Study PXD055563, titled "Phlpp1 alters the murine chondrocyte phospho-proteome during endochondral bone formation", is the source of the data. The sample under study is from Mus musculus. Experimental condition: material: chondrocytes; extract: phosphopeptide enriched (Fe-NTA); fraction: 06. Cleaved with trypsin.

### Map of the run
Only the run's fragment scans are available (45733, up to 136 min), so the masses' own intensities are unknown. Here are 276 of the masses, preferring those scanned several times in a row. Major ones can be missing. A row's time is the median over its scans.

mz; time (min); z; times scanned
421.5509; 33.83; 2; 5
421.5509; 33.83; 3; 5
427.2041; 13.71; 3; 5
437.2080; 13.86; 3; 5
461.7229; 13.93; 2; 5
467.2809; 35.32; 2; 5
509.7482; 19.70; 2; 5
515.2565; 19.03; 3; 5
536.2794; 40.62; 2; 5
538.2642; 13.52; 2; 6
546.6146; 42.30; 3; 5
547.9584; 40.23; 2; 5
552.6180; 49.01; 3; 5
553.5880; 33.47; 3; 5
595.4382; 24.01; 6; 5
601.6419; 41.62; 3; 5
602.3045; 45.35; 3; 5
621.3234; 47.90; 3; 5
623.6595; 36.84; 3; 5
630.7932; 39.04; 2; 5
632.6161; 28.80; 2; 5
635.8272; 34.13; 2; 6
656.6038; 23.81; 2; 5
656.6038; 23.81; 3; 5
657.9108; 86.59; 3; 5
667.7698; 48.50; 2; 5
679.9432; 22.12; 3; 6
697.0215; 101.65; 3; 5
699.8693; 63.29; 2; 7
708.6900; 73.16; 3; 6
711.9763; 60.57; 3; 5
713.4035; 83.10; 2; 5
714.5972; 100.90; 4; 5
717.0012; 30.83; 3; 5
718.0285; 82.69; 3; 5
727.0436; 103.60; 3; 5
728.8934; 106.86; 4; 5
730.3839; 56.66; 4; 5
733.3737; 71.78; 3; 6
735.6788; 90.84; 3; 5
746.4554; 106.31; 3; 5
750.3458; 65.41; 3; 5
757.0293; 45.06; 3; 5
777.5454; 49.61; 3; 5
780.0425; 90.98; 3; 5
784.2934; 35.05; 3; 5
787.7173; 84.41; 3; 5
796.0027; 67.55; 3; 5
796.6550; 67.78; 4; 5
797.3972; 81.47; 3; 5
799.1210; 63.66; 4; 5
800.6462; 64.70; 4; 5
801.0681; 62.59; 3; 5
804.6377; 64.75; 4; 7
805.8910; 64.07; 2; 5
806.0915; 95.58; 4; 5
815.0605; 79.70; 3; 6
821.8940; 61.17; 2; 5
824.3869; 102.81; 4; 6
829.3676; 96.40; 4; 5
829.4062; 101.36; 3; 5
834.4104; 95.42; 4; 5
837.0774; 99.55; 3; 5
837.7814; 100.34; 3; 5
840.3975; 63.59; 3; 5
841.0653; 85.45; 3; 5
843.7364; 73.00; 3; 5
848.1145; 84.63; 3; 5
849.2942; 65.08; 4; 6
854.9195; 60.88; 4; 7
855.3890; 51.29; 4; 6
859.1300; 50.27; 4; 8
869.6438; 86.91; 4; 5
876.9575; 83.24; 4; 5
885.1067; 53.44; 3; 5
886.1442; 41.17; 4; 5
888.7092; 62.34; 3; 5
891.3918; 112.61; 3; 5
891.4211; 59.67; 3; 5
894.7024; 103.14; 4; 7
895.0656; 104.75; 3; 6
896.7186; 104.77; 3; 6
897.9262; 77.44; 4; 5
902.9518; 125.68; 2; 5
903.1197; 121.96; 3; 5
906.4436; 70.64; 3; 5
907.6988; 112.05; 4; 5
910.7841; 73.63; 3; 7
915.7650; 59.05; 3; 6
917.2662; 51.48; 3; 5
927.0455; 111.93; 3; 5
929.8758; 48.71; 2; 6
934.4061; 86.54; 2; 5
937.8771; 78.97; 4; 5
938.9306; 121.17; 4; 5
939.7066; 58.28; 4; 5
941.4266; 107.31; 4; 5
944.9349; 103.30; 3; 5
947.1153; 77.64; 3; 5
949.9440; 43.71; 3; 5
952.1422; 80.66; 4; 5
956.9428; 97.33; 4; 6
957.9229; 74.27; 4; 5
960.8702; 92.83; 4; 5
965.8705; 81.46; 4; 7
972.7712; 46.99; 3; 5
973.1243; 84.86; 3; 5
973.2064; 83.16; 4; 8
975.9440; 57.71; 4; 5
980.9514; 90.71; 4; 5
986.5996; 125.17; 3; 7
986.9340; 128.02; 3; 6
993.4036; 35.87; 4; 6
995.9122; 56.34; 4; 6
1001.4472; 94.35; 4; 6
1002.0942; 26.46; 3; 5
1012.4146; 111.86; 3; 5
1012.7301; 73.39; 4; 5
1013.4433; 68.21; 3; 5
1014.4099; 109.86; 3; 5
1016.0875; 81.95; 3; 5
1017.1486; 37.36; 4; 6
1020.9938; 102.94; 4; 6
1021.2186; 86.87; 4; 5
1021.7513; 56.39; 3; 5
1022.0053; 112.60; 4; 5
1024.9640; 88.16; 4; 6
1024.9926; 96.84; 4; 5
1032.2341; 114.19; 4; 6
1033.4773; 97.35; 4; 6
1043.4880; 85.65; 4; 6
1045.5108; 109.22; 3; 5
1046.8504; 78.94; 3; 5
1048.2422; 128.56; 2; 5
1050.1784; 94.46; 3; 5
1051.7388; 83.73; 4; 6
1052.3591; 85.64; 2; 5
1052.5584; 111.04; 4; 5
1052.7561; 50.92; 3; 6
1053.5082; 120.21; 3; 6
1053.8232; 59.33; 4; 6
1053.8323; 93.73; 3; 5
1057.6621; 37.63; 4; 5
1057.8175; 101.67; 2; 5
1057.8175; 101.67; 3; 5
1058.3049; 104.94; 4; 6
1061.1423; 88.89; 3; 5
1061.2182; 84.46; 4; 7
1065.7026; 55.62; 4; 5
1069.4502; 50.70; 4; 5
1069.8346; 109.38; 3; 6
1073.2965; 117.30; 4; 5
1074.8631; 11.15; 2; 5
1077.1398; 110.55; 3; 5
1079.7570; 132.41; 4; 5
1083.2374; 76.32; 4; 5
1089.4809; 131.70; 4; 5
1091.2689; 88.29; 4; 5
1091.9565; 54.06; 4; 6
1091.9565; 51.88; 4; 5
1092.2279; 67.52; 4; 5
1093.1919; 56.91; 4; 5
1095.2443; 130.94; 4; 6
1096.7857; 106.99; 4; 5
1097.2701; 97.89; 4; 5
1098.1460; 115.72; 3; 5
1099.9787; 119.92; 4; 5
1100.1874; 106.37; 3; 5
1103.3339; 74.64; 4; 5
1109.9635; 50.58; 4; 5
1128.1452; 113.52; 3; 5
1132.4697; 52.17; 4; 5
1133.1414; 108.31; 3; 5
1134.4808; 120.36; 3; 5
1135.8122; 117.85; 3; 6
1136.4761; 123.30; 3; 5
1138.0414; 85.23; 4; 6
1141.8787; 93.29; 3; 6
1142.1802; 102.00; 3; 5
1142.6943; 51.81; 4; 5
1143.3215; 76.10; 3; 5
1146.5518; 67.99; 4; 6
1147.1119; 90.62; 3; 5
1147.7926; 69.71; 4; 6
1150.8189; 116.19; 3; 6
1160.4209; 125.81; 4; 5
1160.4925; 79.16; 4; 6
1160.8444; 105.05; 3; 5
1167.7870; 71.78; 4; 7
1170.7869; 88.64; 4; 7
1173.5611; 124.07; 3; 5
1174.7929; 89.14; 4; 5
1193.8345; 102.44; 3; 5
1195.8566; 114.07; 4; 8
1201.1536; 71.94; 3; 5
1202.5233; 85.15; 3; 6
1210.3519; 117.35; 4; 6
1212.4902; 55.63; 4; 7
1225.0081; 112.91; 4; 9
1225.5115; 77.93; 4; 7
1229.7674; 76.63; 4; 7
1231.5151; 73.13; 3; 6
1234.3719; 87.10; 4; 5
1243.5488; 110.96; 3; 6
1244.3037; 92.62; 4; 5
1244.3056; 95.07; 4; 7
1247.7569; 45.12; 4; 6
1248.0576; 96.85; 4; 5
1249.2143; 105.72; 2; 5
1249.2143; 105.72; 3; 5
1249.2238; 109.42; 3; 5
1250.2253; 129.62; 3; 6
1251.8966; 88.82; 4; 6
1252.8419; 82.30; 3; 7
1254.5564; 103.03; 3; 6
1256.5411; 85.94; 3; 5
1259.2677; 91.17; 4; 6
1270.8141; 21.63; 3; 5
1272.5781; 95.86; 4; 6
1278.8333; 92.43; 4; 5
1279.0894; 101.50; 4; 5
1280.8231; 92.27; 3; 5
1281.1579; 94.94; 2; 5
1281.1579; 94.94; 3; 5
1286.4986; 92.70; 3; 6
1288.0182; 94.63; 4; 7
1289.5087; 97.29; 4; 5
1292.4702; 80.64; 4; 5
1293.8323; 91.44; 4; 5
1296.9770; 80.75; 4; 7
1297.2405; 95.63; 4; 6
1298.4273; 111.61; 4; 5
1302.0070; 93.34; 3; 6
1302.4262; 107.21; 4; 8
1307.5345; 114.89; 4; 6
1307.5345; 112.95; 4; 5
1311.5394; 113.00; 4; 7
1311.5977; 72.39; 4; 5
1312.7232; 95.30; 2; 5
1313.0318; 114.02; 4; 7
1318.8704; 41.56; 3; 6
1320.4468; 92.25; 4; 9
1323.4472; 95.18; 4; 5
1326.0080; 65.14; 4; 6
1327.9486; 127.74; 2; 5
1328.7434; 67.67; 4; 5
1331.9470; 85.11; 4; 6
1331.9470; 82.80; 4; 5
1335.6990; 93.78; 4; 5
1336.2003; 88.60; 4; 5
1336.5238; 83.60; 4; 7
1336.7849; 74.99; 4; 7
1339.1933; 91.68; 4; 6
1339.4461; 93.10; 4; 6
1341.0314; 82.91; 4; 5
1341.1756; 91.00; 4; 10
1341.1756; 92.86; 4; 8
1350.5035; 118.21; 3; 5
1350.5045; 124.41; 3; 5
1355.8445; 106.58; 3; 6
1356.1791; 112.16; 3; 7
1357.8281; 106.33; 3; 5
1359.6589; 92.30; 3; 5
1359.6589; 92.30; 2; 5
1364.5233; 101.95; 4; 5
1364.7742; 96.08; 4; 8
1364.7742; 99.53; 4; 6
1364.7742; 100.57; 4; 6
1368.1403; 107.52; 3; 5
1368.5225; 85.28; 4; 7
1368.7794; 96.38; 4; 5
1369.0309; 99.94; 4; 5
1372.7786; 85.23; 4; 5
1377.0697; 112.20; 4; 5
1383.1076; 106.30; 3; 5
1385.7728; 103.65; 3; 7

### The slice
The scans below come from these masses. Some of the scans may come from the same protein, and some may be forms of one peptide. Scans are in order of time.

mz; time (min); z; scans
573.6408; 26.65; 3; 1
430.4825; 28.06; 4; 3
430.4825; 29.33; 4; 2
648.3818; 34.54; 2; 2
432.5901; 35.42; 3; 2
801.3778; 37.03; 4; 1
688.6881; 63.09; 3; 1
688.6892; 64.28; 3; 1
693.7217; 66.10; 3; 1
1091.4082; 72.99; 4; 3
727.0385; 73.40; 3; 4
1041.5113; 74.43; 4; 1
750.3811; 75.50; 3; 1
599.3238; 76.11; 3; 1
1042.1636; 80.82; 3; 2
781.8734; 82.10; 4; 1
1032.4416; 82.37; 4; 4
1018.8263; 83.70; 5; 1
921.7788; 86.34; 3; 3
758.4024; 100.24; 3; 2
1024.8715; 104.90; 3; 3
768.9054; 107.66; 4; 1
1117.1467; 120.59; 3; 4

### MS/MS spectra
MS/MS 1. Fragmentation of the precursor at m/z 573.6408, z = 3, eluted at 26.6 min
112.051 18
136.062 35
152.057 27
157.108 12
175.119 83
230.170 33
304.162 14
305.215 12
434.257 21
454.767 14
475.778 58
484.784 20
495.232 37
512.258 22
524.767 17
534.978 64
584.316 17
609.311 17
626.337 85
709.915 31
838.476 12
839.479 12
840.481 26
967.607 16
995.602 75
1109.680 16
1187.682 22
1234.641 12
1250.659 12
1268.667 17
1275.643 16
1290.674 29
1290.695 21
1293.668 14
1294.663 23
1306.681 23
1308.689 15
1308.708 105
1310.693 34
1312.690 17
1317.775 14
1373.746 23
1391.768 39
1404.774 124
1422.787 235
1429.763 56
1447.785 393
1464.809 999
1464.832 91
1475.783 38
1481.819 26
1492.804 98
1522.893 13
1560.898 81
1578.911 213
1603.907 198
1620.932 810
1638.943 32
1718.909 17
Peak identities: 175.119 (y1 +R); 304.162 (y2 +E); 434.257 (b1 +[TMTpro]-E); 995.602 (b3 +K[TMTpro]E); 157.108 (y1-H2O); 626.337 (y5-H3PO4); 1187.682 (y7-H3PO4); 1317.775 (b6-H3PO4); 967.607 (a3); 1718.909 (parent); 305.215 (whole tag)
Putative peptide: [TMTpro]-EK[TMTpro]EPS[Phospho]RER [fairly high]

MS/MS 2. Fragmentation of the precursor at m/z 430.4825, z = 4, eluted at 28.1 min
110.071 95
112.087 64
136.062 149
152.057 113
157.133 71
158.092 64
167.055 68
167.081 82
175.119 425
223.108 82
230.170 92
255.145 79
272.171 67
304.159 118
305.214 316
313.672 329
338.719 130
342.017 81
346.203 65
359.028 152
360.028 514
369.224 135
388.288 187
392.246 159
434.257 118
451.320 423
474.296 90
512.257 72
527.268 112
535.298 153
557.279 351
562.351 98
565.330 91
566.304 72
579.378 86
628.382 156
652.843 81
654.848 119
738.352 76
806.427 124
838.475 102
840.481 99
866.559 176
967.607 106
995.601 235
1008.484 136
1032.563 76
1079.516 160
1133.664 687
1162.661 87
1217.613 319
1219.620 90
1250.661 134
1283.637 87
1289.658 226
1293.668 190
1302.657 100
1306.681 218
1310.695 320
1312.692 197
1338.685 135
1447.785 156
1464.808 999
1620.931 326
Same neutral mass as scan 1, in a different charge state. Shared peaks include that scan's b1, b3, y1 and y2.
Peak identities: 175.119 (y1 +R); 304.159 (y2 +E); 434.257 (b1 +[TMTpro]-E); 866.559 (b2 +K[TMTpro]); 995.601 (b3 +E); 158.092 (y1-NH3); 313.672 (y5-H3PO4++); 967.607 (a3); 112.087 (R-NH3 immonium); 305.214 (whole tag)
Putative peptide: [TMTpro]-EK[TMTpro]EPS[Phospho]RER [fairly high]

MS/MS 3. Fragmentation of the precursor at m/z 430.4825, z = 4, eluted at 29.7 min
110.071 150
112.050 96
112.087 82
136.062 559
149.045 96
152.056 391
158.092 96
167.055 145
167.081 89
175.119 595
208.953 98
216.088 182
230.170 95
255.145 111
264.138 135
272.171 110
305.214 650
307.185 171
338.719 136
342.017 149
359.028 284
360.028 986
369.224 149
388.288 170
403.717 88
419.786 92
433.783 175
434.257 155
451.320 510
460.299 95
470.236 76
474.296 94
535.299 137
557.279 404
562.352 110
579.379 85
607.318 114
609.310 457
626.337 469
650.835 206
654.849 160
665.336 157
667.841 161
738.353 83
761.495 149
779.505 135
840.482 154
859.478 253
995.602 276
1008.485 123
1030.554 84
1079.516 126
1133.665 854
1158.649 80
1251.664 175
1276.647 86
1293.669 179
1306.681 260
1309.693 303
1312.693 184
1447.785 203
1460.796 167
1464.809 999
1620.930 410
Same precursor as scan 2, but 2 min later. The peaks in common include scan 2's b1, b3 and y1.
Peak identities: 175.119 (y1 +R); 434.257 (b1 +[TMTpro]-E); 433.783 (b2++ +K[TMTpro]); 995.602 (b3 +E); 158.092 (y1-NH3); 626.337 (y5-H3PO4); 112.087 (R-NH3 immonium); 305.214 (whole tag)
Putative peptide: [TMTpro]-EK[TMTpro]EPS[Phospho]RER [fairly high]

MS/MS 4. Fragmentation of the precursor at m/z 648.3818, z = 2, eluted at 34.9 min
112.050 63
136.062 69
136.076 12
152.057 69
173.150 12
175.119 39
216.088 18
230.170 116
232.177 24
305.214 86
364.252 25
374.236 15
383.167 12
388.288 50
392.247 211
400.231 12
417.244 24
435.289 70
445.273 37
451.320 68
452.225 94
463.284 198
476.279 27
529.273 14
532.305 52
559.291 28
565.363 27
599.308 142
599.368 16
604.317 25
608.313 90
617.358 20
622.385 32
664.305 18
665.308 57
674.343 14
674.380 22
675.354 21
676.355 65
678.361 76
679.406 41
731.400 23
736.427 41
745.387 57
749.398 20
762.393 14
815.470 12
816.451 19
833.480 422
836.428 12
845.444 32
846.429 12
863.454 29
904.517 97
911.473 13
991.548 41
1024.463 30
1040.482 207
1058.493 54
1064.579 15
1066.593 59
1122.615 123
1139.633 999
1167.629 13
Peak identities: 451.320 (y1 +K[TMTpro]); 565.363 (y2 +N); 622.385 (y3 +G); 679.406 (y4 +G); 736.427 (y5 +G); 833.480 (y6 +P); 417.244 (y6++); 904.517 (y7 +A); 392.247 (b1 +[TMTpro]-S); 463.284 (b2 +A); 617.358 (b4 +PG); 674.380 (b5 +G); 731.400 (b6 +G); 845.444 (b7 +N); 816.451 (y6-NH3); 445.273 (b2-H2O); 364.252 (a1); 435.289 (a2); 383.167 (int PGGGN); 305.214 (whole tag)
Putative peptide: [TMTpro]-SAPGGGNK[TMTpro] [high]

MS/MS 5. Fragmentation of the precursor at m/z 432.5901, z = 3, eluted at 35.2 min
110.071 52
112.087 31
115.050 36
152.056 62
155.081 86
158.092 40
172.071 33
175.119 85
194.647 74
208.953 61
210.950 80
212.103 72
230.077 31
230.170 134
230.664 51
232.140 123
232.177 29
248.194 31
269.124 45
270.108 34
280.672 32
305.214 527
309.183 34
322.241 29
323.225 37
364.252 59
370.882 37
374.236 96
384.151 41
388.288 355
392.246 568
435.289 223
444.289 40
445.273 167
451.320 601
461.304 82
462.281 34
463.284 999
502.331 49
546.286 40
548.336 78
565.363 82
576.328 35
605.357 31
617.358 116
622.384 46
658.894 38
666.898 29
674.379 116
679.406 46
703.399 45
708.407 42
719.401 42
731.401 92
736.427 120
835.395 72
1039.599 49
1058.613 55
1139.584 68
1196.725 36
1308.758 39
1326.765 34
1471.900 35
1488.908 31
Same neutral mass as scan 4, at another charge and at about the same time. Recurring here: scan 4's b4, b5, b6, y1, y2, y3, y4 and y5.
Peak identities: 451.320 (y1 +K[TMTpro]); 565.363 (y2 +N); 622.384 (y3 +G); 679.406 (y4 +G); 736.427 (y5 +G); 392.246 (b1 +[TMTpro]-S); 463.284 (b2 +A); 617.358 (b4 +PG); 674.379 (b5 +G); 731.401 (b6 +G); 548.336 (y2-NH3); 605.357 (y3-NH3); 719.401 (y5-NH3); 445.273 (b2-H2O); 364.252 (a1); 435.289 (a2); 115.050 (int GG); 155.081 (int PG); 172.071 (int GN); 212.103 (int PGG); 269.124 (int PGGG); 305.214 (whole tag)
Putative peptide: [TMTpro]-SAPGGGNK[TMTpro] [high]

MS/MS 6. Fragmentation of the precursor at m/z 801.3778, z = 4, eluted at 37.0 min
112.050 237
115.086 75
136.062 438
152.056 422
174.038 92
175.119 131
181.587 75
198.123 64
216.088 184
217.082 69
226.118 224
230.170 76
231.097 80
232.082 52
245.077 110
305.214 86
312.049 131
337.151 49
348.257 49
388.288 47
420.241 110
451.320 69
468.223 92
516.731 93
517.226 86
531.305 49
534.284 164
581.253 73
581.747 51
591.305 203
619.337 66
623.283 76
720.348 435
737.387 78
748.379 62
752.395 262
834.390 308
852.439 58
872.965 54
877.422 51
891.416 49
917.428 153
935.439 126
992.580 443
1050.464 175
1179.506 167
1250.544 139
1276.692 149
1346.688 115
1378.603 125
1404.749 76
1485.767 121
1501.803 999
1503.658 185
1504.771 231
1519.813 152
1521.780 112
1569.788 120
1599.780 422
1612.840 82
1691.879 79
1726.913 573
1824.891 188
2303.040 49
Peak identities: 175.119 (y1 +R); 992.580 (y6); 1599.780 (y11); 1824.891 (y13 +PQ); 420.241 (b1 +[TMTpro]-D); 534.284 (b3 +GG); 591.305 (b4 +G); 720.348 (b5 +E); 834.390 (b6 +N); 935.439 (b7 +T); 1050.464 (b8 +D); 1179.506 (b9 +E); 1250.544 (b10 +A); 1378.603 (b11 +Q); 531.305 (y7-H3PO4++); 1276.692 (y9-H3PO4); 1404.749 (y10-H3PO4); 1501.803 (y11-H3PO4); 1726.913 (y13-H3PO4); 917.428 (b7-H2O); 198.123 (int QP-CO); 217.082 (int TD); 226.118 (int QP); 245.077 (int DE); 305.214 (whole tag)
Putative peptide: [TMTpro]-DGGGENTDEAQPQPQSQS[Phospho]PSSNK[TMTpro]R [high]

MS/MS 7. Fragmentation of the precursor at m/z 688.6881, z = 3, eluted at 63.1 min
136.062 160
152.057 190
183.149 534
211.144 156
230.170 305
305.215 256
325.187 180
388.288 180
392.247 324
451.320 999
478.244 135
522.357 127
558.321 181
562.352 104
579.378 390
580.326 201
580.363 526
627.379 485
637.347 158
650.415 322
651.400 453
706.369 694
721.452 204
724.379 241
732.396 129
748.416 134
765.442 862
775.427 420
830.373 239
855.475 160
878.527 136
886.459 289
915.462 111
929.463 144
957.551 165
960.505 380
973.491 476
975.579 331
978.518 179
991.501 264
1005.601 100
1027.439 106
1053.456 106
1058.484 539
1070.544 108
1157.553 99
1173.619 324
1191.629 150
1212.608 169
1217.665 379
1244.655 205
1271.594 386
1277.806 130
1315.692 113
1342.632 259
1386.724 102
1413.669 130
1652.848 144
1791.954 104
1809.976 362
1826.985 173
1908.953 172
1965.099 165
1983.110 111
Peak identities: 451.320 (y1 +K[TMTpro]); 580.363 (y2 +E); 651.400 (y3 +A); 765.442 (y4 +N); 878.527 (y5 +I); 975.579 (y6 +P); 392.247 (b1 +[TMTpro]-S); 580.326 (b3 +ST); 637.347 (b4 +G); 724.379 (b5 +S); 1413.669 (b11); 562.352 (y2-H2O); 748.416 (y4-NH3); 706.369 (b5-H2O); 991.501 (b8-H3PO4); 1315.692 (b11-H3PO4); 1386.724 (b12-H3PO4); 325.187 (int PIN); 305.215 (whole tag)
Putative peptide: [TMTpro]-SSTGSPTS[Phospho]PINAEK[TMTpro] [medium]; else [TMTpro]-SSTGSPT[Phospho]SPINAEK[TMTpro] [very low]; else [TMTpro]-SSTGS[Phospho]PTSPINAEK[TMTpro] [very low]
The site of the modification is ambiguous.

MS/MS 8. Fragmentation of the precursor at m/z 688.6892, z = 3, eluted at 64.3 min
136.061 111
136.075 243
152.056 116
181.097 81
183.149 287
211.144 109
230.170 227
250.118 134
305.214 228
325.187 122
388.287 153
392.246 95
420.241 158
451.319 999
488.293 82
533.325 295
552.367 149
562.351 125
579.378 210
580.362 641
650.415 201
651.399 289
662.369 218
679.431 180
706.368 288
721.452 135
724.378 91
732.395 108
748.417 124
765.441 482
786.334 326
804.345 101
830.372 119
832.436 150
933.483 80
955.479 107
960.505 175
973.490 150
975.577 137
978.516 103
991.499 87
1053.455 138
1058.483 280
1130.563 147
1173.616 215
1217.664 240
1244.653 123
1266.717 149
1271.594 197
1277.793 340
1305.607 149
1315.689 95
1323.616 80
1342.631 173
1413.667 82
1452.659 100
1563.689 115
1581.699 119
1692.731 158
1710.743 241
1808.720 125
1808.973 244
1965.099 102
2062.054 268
Peak identities: 451.319 (y1 +K[TMTpro]); 580.362 (y2 +E); 651.399 (y3 +A); 765.441 (y4 +N); 975.577 (y6 +PI); 488.293 (y6++); 392.246 (b1 +[TMTpro]-S); 804.345 (b5); 1413.667 (b11); 562.351 (y2-H2O); 748.417 (y4-NH3); 706.368 (b5-H3PO4); 786.334 (b5-H2O); 991.499 (b8-H3PO4); 1315.689 (b11-H3PO4); 325.187 (int PIN); 305.214 (whole tag)
Putative peptide: [TMTpro]-SS[Phospho]TGSPTSPINAEK[TMTpro] [low]; else [TMTpro]-SST[Phospho]GSPTSPINAEK[TMTpro] [very low]; else [TMTpro]-SSTGS[Phospho]PTSPINAEK[TMTpro] [very low]
The site of the modification is ambiguous.

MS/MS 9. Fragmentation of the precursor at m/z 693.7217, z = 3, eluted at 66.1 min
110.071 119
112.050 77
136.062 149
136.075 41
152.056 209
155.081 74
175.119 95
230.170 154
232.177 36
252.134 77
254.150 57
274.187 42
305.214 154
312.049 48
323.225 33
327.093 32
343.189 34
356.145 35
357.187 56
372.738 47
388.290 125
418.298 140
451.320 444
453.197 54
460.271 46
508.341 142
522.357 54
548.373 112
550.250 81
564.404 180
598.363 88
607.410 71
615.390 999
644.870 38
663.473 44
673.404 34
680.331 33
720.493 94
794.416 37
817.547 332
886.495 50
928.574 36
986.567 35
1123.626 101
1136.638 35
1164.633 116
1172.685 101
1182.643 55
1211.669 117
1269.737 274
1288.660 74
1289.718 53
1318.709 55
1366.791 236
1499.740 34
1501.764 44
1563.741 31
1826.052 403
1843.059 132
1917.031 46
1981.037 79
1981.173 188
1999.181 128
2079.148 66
Peak identities: 451.320 (y1 +K[TMTpro]); 564.404 (y2 +L); 663.473 (y3 +V); 720.493 (y4 +G); 817.547 (y5 +P); 1172.685 (y8 +PEE); 1269.737 (y9 +P); 1366.791 (y10 +P); 357.187 (b3++ +[TMTpro]-ART[Phospho]); 680.331 (b9++); 928.574 (y6-H2O); 615.390 (b3-H3PO4); 1164.633 (b8-H3PO4); 1318.709 (b10-H3PO4); 2079.148 (parent); 155.081 (int PG); 254.150 (int PGV); 356.145 (int PEE); 453.197 (int PPEE); 550.250 (int PPPEE); 305.214 (whole tag)
Putative peptide: [TMTpro]-ART[Phospho]PPPEEPGVLK[TMTpro] [high]

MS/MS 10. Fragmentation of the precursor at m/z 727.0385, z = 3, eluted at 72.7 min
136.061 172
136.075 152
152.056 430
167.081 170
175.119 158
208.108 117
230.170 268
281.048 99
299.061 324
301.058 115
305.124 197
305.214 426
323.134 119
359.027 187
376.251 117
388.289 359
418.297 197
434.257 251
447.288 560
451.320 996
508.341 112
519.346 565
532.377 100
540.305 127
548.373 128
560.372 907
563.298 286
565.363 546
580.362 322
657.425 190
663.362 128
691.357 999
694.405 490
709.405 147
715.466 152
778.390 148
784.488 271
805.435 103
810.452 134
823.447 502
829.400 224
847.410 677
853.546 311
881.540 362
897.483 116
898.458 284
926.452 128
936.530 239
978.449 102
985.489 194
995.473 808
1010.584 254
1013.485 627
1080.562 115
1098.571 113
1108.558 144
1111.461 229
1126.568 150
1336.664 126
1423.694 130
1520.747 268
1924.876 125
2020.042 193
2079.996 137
Peak identities: 451.320 (y1 +K[TMTpro]); 565.363 (y2 +N); 694.405 (y3 +E); 823.447 (y4 +E); 936.530 (y5 +L); 434.257 (b1 +[TMTpro]-E); 563.298 (b2 +E); 691.357 (b3 +Q); 778.390 (b4 +S); 805.435 (y4-H2O); 847.410 (b5-H3PO4); 1111.461 (b7-H2O); 663.362 (a3); 540.305 (int PSLLE); 305.214 (whole tag)
Putative peptide: [TMTpro]-EEQSS[Phospho]PSLLEENK[TMTpro] with an M+1 precursor [fairly high]

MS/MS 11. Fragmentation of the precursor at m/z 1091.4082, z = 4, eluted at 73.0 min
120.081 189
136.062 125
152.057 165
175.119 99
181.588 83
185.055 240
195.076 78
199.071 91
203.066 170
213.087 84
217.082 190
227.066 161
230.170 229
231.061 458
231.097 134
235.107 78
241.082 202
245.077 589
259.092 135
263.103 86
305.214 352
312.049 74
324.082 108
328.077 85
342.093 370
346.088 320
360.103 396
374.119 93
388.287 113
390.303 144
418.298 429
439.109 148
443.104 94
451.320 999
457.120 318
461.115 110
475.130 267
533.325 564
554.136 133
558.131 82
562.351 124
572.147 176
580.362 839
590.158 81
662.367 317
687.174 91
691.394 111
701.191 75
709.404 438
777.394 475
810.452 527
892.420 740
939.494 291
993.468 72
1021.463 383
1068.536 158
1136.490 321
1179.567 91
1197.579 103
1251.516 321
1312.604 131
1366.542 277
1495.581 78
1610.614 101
Peak identities: 451.320 (y1 +K[TMTpro]); 580.362 (y2 +E); 709.404 (y3 +E); 810.452 (y4 +T); 939.494 (y5 +E); 1068.536 (y6 +E); 1197.579 (y7 +E); 1312.604 (y8 +D); 418.298 (b1 +[TMTpro]-L); 533.325 (b2 +D); 662.367 (b3 +E); 777.394 (b4 +D); 892.420 (b5 +D); 1021.463 (b6 +E); 1136.490 (b7 +D); 1251.516 (b8 +D); 1366.542 (b9 +D); 1495.581 (b10 +E); 1610.614 (b11 +D); 562.351 (y2-H2O); 691.394 (y3-H2O); 1179.567 (y7-H2O); 390.303 (a1); 993.468 (a6); 203.066 (int DD-CO); 213.087 (int ET-H2O); 217.082 (int DE-CO); 227.066 (int DE-H2O); 231.061 (int DD); 231.097 (int ET); 235.107 (int DF-CO); 241.082 (int EE-H2O); 245.077 (int DE); 259.092 (int EE); 263.103 (int DF); 342.093 (int DED-H2O); 346.088 (int DDD); 360.103 (int DED); 374.119 (int DEE); 461.115 (int DDDD); 475.130 (int DEDD); 120.081 (F immonium); 305.214 (whole tag)
Putative peptide: [TMTpro]-LDEDDEDDDEDDEDDEDDDDDDFDEEETEEK[TMTpro] [high]

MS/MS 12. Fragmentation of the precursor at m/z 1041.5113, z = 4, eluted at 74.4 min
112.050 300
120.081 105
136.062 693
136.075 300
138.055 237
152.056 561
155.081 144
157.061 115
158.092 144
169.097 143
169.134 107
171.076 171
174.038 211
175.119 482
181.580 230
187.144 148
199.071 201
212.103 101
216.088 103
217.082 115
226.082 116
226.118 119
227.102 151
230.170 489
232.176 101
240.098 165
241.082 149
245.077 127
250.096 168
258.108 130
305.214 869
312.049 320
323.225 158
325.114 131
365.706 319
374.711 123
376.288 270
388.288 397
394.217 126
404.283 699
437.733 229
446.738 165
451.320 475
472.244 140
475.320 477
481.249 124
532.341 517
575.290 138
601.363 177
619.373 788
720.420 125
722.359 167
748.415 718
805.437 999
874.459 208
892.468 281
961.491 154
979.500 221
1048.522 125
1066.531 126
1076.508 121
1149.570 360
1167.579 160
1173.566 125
Peak identities: nothing assigned
Putative peptide: none found

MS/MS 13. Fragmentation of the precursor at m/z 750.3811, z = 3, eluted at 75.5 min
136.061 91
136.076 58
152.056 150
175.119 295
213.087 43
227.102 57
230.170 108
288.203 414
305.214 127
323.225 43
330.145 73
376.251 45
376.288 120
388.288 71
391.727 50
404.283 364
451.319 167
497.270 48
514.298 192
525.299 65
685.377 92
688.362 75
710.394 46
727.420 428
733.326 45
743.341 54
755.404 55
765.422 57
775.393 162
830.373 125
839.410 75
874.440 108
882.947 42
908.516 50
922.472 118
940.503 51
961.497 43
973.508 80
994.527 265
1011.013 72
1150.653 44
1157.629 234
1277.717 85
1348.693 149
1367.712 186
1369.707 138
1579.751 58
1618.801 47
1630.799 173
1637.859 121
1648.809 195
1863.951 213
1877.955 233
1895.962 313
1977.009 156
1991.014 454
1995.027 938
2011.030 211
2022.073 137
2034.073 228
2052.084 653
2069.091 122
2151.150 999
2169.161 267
Peak identities: 175.119 (y1 +R); 288.203 (y2 +I); 514.298 (y4 +PE); 376.251 (b1 +[TMTpro]-A); 391.727 (b4++ +YSR); 994.527 (b6 +PD); 1277.717 (b9 +ALV); 497.270 (y4-NH3); 874.440 (y7-H3PO4); 973.508 (y8-H3PO4); 1157.629 (y10-H3PO4); 1369.707 (y12-H3PO4); 765.422 (b4-NH3); 755.404 (b11-H3PO4++); 1637.859 (b12-H3PO4); 1863.951 (b14-H3PO4); 136.076 (Y immonium); 305.214 (whole tag)
Putative peptide: [TMTpro]-AYSRPDALVYS[Phospho]QPEIR [fairly high]

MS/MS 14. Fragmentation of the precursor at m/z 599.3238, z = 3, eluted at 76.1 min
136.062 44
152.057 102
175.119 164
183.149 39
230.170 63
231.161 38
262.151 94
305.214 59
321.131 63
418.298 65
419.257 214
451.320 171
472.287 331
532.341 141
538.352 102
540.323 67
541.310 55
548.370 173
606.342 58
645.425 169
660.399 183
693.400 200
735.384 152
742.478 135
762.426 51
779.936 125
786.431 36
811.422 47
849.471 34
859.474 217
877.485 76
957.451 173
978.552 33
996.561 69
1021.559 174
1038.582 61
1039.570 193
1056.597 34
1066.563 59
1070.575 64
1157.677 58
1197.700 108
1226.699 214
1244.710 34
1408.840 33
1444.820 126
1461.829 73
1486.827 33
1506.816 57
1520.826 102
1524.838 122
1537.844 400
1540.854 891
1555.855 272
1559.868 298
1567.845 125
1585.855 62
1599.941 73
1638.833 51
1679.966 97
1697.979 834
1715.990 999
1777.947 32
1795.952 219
Peak identities: 175.119 (y1 +R); 262.151 (y2 +S); 472.287 (y4 +PI); 419.257 (b1 +[TMTpro]-N); 532.341 (b2 +L); 660.399 (b3 +Q); 1157.677 (b7); 811.422 (b11++); 541.310 (y5-H3PO4); 1038.582 (y9-H3PO4); 1226.699 (b8-H3PO4); 1795.952 (parent); 305.214 (whole tag)
Putative peptide: [TMTpro]-NLQPLMRS[Phospho]PISR [high]

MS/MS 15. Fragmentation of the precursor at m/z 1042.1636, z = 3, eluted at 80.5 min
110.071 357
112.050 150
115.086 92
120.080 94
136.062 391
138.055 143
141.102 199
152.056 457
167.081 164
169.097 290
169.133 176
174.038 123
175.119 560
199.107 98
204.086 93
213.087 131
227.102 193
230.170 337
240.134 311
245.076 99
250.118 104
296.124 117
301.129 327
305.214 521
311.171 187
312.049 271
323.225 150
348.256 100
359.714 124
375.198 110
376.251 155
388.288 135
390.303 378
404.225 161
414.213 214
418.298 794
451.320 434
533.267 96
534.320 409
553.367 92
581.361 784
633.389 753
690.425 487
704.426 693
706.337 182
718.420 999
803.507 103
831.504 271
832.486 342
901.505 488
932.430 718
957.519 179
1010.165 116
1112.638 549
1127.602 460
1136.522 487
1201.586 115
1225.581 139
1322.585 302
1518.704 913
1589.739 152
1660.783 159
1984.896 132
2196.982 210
Peak identities: 175.119 (y1 +R); 375.198 (y3 +AE); 706.337 (y6 +TTE); 932.430 (y8 +PE); 1136.522 (y10 +GF); 1322.585 (y12 +GE); 1518.704 (y14 +PV); 1589.739 (y15 +A); 1660.783 (y16 +A); 376.251 (b1 +[TMTpro]-A); 534.320 (b3 +SA); 633.389 (b4 +V); 704.426 (b5 +A); 832.486 (b6 +Q); 1225.581 (b9 +S[Phospho]PE); 901.505 (b7-H3PO4); 1127.602 (b9-H3PO4); 348.256 (a1); 240.134 (int PAA); 311.171 (int PAAA); 120.080 (F immonium); 305.214 (whole tag)
Putative peptide: [TMTpro]-ASAVAQS[Phospho]PEPAAAAPVGEGFPETTEAER [high]

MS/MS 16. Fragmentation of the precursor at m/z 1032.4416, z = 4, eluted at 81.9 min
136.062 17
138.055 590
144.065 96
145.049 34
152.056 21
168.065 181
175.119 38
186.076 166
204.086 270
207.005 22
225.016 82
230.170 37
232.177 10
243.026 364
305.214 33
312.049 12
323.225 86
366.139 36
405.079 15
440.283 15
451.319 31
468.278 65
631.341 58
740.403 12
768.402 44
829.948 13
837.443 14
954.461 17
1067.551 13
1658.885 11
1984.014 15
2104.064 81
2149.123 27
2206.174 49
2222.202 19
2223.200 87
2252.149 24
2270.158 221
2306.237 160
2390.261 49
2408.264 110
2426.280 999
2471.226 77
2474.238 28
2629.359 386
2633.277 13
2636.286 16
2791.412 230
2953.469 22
Peak identities: nothing assigned
Putative peptide: unassigned

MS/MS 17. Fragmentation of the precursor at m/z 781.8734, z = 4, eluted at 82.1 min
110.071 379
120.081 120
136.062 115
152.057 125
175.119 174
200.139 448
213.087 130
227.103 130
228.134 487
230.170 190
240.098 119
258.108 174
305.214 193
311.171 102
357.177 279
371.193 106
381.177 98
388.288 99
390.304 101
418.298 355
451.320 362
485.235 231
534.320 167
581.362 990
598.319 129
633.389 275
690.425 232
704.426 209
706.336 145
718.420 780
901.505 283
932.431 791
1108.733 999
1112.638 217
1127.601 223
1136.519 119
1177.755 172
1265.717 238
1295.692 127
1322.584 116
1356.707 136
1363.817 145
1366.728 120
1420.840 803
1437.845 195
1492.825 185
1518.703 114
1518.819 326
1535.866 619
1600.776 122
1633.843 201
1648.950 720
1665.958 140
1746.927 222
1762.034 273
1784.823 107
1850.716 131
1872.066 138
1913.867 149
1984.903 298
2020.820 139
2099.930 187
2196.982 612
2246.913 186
Same neutral mass as scan 15, in a different charge state, but 2 min later. The peaks in common include that scan's b4, b5, y1, y6, y8, y10, y12 and y14.
Peak identities: 175.119 (y1 +R); 706.336 (y6); 932.431 (y8 +PE); 1136.519 (y10 +GF); 1322.584 (y12 +GE); 1518.703 (y14 +PV); 534.320 (b3 +[TMTpro]-ASA); 633.389 (b4 +V); 704.426 (b5 +A); 901.505 (b7-H3PO4); 1127.601 (b9-H3PO4); 1295.692 (b11-H3PO4); 1366.728 (b12-H3PO4); 120.081 (F immonium); 305.214 (whole tag)
Putative peptide: [TMTpro]-ASAVAQS[Phospho]PEPAAAAPVGEGFPETTEAER [fairly high]

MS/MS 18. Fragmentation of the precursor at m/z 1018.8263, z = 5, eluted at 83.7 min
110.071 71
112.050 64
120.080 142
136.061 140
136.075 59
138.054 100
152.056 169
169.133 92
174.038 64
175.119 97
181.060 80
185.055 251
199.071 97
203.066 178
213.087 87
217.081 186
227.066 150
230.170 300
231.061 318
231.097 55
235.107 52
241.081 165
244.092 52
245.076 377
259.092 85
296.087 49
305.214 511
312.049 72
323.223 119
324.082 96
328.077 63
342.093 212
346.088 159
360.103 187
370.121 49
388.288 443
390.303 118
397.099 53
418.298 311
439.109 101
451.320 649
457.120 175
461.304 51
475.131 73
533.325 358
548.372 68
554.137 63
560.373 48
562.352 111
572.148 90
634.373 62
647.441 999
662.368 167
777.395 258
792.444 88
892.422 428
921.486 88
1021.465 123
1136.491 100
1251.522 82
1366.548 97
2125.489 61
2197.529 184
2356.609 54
Relative to scan 11, the neutral mass is about 727.49 Da heavier. Shared peaks include scan 11's b3, b4, b5, b6, b7, b8, b9 and y1.
Peak identities: 451.320 (y1 +K[TMTpro]); 647.441 (y3 +PV); 418.298 (b1 +[TMTpro]-L); 533.325 (b2 +D); 662.368 (b3 +E); 777.395 (b4 +D); 892.422 (b5 +D); 1021.465 (b6 +E); 1136.491 (b7 +D); 1251.522 (b8 +D); 1366.548 (b9 +D); 390.303 (a1); 634.373 (a3); 342.093 (int DED-H2O); 346.088 (int DDD); 360.103 (int DED); 475.131 (int DEDD); 792.444 (int TEEK[TMTpro]); 120.080 (F immonium); 305.214 (whole tag)
Putative peptide: [TMTpro]-LDEDDEDDDEDDEDDEDDDDDDFDEEETEEK[TMTpro]VPVK[TMTpro] [fairly high]

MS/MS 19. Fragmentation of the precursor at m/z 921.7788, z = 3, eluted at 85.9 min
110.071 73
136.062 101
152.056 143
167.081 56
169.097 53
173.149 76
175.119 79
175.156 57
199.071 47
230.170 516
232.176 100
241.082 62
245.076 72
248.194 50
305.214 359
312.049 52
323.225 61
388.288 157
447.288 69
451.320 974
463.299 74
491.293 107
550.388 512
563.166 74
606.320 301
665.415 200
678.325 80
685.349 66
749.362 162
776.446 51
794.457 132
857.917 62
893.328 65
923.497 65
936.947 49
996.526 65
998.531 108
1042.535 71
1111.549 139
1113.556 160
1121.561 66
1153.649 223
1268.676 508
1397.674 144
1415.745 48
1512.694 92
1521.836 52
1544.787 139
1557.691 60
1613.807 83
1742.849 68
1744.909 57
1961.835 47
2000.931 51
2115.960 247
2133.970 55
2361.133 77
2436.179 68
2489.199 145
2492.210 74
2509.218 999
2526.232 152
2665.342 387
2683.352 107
Peak identities: 451.320 (y1 +K[TMTpro]); 550.388 (y2 +V); 665.415 (y3 +D); 794.457 (y4 +E); 923.497 (y5 +E); 491.293 (b1 +[TMTpro]-W); 606.320 (b2 +D); 1153.649 (b4 +K[TMTpro]D); 1268.676 (b5 +D); 1415.745 (b6 +F); 1544.787 (b7 +E); 776.446 (y4-H2O); 1121.561 (y7-H3PO4); 1397.674 (y9-H3PO4); 1512.694 (y10-H3PO4); 1613.807 (b8-H3PO4); 1742.849 (b9-H3PO4); 2000.931 (b11-H3PO4); 2115.960 (b12-H3PO4); 463.299 (a1); 245.076 (int ED); 305.214 (whole tag)
Putative peptide: [TMTpro]-WDK[TMTpro]DDFES[Phospho]EEEDVK[TMTpro] [high]

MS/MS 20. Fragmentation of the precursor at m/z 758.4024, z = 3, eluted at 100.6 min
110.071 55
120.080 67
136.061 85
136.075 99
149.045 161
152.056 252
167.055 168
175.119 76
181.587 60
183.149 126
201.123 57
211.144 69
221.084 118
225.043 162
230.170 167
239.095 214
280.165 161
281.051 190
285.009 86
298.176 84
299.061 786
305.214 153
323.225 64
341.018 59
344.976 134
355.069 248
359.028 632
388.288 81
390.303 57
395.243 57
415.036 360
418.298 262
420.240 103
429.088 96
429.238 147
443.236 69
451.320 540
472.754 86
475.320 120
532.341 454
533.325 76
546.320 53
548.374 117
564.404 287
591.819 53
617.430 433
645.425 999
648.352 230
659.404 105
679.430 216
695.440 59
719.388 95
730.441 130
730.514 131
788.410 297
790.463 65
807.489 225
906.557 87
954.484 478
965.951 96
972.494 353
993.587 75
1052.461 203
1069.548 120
Peak identities: 451.320 (y1 +K[TMTpro]); 564.404 (y2 +L); 679.430 (y3 +D); 807.489 (y4 +Q); 906.557 (y5 +V); 993.587 (y6 +S); 420.240 (b1 +[TMTpro]-D); 533.325 (b2 +I); 648.352 (b3 +D); 719.388 (b4 +A); 790.463 (y4-NH3); 395.243 (y4-H2O++); 788.410 (b5-H3PO4); 972.494 (b7-H3PO4); 1052.461 (b7-H2O); 1069.548 (b8-H3PO4); 280.165 (int SPL-H2O); 298.176 (int SPL); 305.214 (whole tag)
Putative peptide: [TMTpro]-DIDAS[Phospho]PSPLSVQDLK[TMTpro] [high]

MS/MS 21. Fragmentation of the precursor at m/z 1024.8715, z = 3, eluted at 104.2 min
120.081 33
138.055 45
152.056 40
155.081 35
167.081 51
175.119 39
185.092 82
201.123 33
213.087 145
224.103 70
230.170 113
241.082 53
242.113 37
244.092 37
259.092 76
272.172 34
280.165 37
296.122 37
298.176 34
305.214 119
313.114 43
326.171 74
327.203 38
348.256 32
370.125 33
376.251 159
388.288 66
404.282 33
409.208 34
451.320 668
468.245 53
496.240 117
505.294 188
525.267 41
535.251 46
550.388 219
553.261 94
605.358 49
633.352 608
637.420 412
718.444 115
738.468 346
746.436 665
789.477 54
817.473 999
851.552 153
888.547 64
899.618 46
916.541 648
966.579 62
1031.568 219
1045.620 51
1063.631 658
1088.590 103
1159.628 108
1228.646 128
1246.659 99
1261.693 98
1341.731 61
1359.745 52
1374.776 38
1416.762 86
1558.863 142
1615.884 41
Peak identities: 451.320 (y1 +K[TMTpro]); 550.388 (y2 +V); 637.420 (y3 +S); 738.468 (y4 +T); 851.552 (y5 +L); 966.579 (y6 +D); 1063.631 (y7 +P); 376.251 (b1 +[TMTpro]-A); 505.294 (b2 +E); 633.352 (b3 +Q); 746.436 (b4 +L); 817.473 (b5 +A); 916.541 (b6 +V); 1031.568 (b7 +N[Deamidated]); 1088.590 (b8 +G); 1159.628 (b9 +A); 1045.620 (y7-H2O); 1261.693 (y9-H2O); 1374.776 (y10-H2O); 1558.863 (y12-H2O); 1615.884 (y13-H2O); 1228.646 (b10-H3PO4); 1341.731 (b11-H3PO4); 348.256 (a1); 605.358 (a3); 718.444 (a4); 789.477 (a5); 888.547 (a6); 155.081 (int GP); 167.081 (int PS-H2O); 185.092 (int PS); 201.123 (int SI); 213.087 (int PD); 224.103 (int GPS-H2O); 242.113 (int GPS); 244.092 (int N[Deamidated]GA); 280.165 (int PSI-H2O); 298.176 (int PSI); 326.171 (int PDL); 305.214 (whole tag)
Putative peptide: [TMTpro]-AEQLAVN[Deamidated]GAS[Phospho]LGPSISEPDLTSVK[TMTpro] [fairly high]

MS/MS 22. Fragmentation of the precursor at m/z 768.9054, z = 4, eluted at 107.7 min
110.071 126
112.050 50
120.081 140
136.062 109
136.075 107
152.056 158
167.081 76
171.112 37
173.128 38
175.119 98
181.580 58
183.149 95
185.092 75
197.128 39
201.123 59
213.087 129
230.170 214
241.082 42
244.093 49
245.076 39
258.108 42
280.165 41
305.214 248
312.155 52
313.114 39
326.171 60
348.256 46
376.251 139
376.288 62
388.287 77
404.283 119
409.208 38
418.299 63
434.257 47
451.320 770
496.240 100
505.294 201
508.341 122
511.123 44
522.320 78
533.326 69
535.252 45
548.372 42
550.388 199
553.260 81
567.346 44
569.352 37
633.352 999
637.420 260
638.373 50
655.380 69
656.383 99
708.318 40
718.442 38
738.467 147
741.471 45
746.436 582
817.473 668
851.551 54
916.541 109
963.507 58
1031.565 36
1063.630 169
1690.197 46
Same neutral mass as scan 21, at another charge, but 4 min later. Recurring here: that scan's b6, b7, y1, y2, y3, y4, y5 and y7.
Peak identities: 451.320 (y1 +K[TMTpro]); 550.388 (y2 +V); 637.420 (y3 +S); 738.467 (y4 +T); 851.551 (y5 +L); 1063.630 (y7 +PD); 376.251 (b1 +[TMTpro]-A); 505.294 (b2 +E); 633.352 (b3 +Q); 746.436 (b4 +L); 817.473 (b5 +A); 916.541 (b6 +V); 1031.565 (b7 +N[Deamidated]); 348.256 (a1); 718.442 (a4); 167.081 (int PS-H2O); 171.112 (int AV); 173.128 (int SI-CO); 185.092 (int PS); 201.123 (int SI); 213.087 (int PD); 244.093 (int N[Deamidated]GA); 258.108 (int EQ); 326.171 (int PDL); 305.214 (whole tag)
Putative peptide: [TMTpro]-AEQLAVN[Deamidated]GAS[Phospho]LGPSISEPDLTSVK[TMTpro] [fairly high]

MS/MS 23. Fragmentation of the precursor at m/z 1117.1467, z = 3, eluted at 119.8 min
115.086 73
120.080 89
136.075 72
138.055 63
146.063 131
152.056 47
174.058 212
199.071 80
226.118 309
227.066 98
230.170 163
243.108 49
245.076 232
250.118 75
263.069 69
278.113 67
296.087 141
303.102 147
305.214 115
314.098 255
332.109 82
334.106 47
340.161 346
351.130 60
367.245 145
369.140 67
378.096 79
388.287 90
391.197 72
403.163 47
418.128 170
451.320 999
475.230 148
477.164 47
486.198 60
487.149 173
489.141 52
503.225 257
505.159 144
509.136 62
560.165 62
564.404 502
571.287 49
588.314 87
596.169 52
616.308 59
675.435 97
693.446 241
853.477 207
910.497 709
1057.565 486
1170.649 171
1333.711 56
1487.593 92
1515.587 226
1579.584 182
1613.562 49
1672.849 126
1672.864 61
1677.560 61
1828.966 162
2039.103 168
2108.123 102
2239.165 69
Peak identities: 451.320 (y1 +K[TMTpro]); 564.404 (y2 +L); 693.446 (y3 +E); 853.477 (y4 +C[Carbamidomethyl]); 910.497 (y5 +G); 1057.565 (y6 +F); 1170.649 (y7 +L); 1333.711 (y8 +Y); 1672.864 (y11 +PQN); 1828.966 (y12 +R); 2039.103 (y14 +PL); 174.058 (b1 +[Acetyl]-M); 303.102 (b2 +E); 418.128 (b3 +D); 505.159 (b4 +S); 1677.560 (b13); 675.435 (y3-H2O); 2108.123 (y15-H3PO4); 2239.165 (y16-H3PO4); 487.149 (b4-H2O); 1579.584 (b13-H3PO4); 1613.562 (b13-CH4SO); 146.063 (a1); 477.164 (a4); 226.118 (int PQ); 227.066 (int ED-H2O); 243.108 (int QN); 245.076 (int ED); 250.118 (int NY-CO); 263.069 (int DM[Oxidation]); 278.113 (int NY); 314.098 (int EDS-H2O); 332.109 (int EDS); 334.106 (int DSM); 340.161 (int PQN); 367.245 (int PLR); 378.096 (int DM[Oxidation]D); 391.197 (int NYL); 403.163 (int C[Carbamidomethyl]EL); 503.225 (int PQNY); 509.136 (int MDM[Oxidation]D); 616.308 (int PQNYL); 120.080 (F immonium); 136.075 (Y immonium); 305.214 (whole tag)
Putative peptide: [Acetyl]-MEDSMDM[Oxidation]DMS[Phospho]PLRPQNYLFGC[Carbamidomethyl]ELK[TMTpro] [low]; else [Acetyl]-MEDSM[Oxidation]DMDMS[Phospho]PLRPQNYLFGC[Carbamidomethyl]ELK[TMTpro] [very low]; else [Acetyl]-MEDSMDMDM[Oxidation]S[Phospho]PLRPQNYLFGC[Carbamidomethyl]ELK[TMTpro] [very low]
The site of the modification is ambiguous.

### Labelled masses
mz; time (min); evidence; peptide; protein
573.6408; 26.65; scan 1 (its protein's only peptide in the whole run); [TMTpro]-EK[TMTpro]EPS[Phospho]RER; Thoc2 (rests on one peptide)
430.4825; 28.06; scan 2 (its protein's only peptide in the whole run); [TMTpro]-EK[TMTpro]EPS[Phospho]RER; Thoc2 (rests on one peptide)
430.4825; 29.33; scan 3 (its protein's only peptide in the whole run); [TMTpro]-EK[TMTpro]EPS[Phospho]RER; Thoc2 (rests on one peptide)
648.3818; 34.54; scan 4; [TMTpro]-SAPGGGNK[TMTpro]; Npm1
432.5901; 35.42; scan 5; [TMTpro]-SAPGGGNK[TMTpro]; Npm1
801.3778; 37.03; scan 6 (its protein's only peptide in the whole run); [TMTpro]-DGGGENTDEAQPQPQSQS[Phospho]PSSNK[TMTpro]R; Ppp2r5d (rests on one peptide)
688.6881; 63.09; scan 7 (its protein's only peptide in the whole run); [TMTpro]-SSTGSPTS[Phospho]PINAEK[TMTpro] (site uncertain); Mylk (rests on one peptide)
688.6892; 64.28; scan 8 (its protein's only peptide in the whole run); [TMTpro]-SS[Phospho]TGSPTSPINAEK[TMTpro] (site uncertain); Mylk (rests on one peptide)
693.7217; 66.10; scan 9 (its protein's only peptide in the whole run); [TMTpro]-ART[Phospho]PPPEEPGVLK[TMTpro]; Uncharacterized protein C14orf93 homolog (Q8K2W9) (rests on one peptide)
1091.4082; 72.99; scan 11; [TMTpro]-LDEDDEDDDEDDEDDEDDDDDDFDEEETEEK[TMTpro]; Npm1
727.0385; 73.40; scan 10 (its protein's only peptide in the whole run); [TMTpro]-EEQSS[Phospho]PSLLEENK[TMTpro] with an M+1 precursor; Arid4b (rests on one peptide)
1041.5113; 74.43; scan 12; unknown; -
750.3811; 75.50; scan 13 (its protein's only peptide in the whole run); [TMTpro]-AYSRPDALVYS[Phospho]QPEIR; Ptpn21 (rests on one peptide)
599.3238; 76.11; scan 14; [TMTpro]-NLQPLMRS[Phospho]PISR; Rbbp6
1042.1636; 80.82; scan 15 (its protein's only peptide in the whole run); [TMTpro]-ASAVAQS[Phospho]PEPAAAAPVGEGFPETTEAER; Yeats2 (rests on one peptide)
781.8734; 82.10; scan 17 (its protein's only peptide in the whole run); [TMTpro]-ASAVAQS[Phospho]PEPAAAAPVGEGFPETTEAER; Yeats2 (rests on one peptide)
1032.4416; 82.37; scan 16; unknown; -
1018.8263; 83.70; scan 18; [TMTpro]-LDEDDEDDDEDDEDDEDDDDDDFDEEETEEK[TMTpro]VPVK[TMTpro]; Npm1
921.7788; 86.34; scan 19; [TMTpro]-WDK[TMTpro]DDFES[Phospho]EEEDVK[TMTpro]; Rbbp6
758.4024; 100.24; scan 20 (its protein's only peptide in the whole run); [TMTpro]-DIDAS[Phospho]PSPLSVQDLK[TMTpro]; Sugp1 (rests on one peptide)
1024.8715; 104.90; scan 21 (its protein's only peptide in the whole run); [TMTpro]-AEQLAVN[Deamidated]GAS[Phospho]LGPSISEPDLTSVK[TMTpro]; Ptpn14 (rests on one peptide)
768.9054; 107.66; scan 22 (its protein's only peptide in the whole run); [TMTpro]-AEQLAVN[Deamidated]GAS[Phospho]LGPSISEPDLTSVK[TMTpro]; Ptpn14 (rests on one peptide)
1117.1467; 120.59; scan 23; [Acetyl]-MEDSMDM[Oxidation]DMS[Phospho]PLRPQNYLFGC[Carbamidomethyl]ELK[TMTpro] (site uncertain); Npm1

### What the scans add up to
- Scans 4, 5, 11, 18 and 23: 4 peptides of Nucleophosmin (Npm1, Q61937). These scans cover residues 1-24, 143-150 and 158-192 of its 292 residues.
- Scans 14 and 19: 2 peptides of E3 ubiquitin-protein ligase RBBP6 (Rbbp6, P97868). These scans cover residues 354-365 and 1322-1335 of its 1790 residues.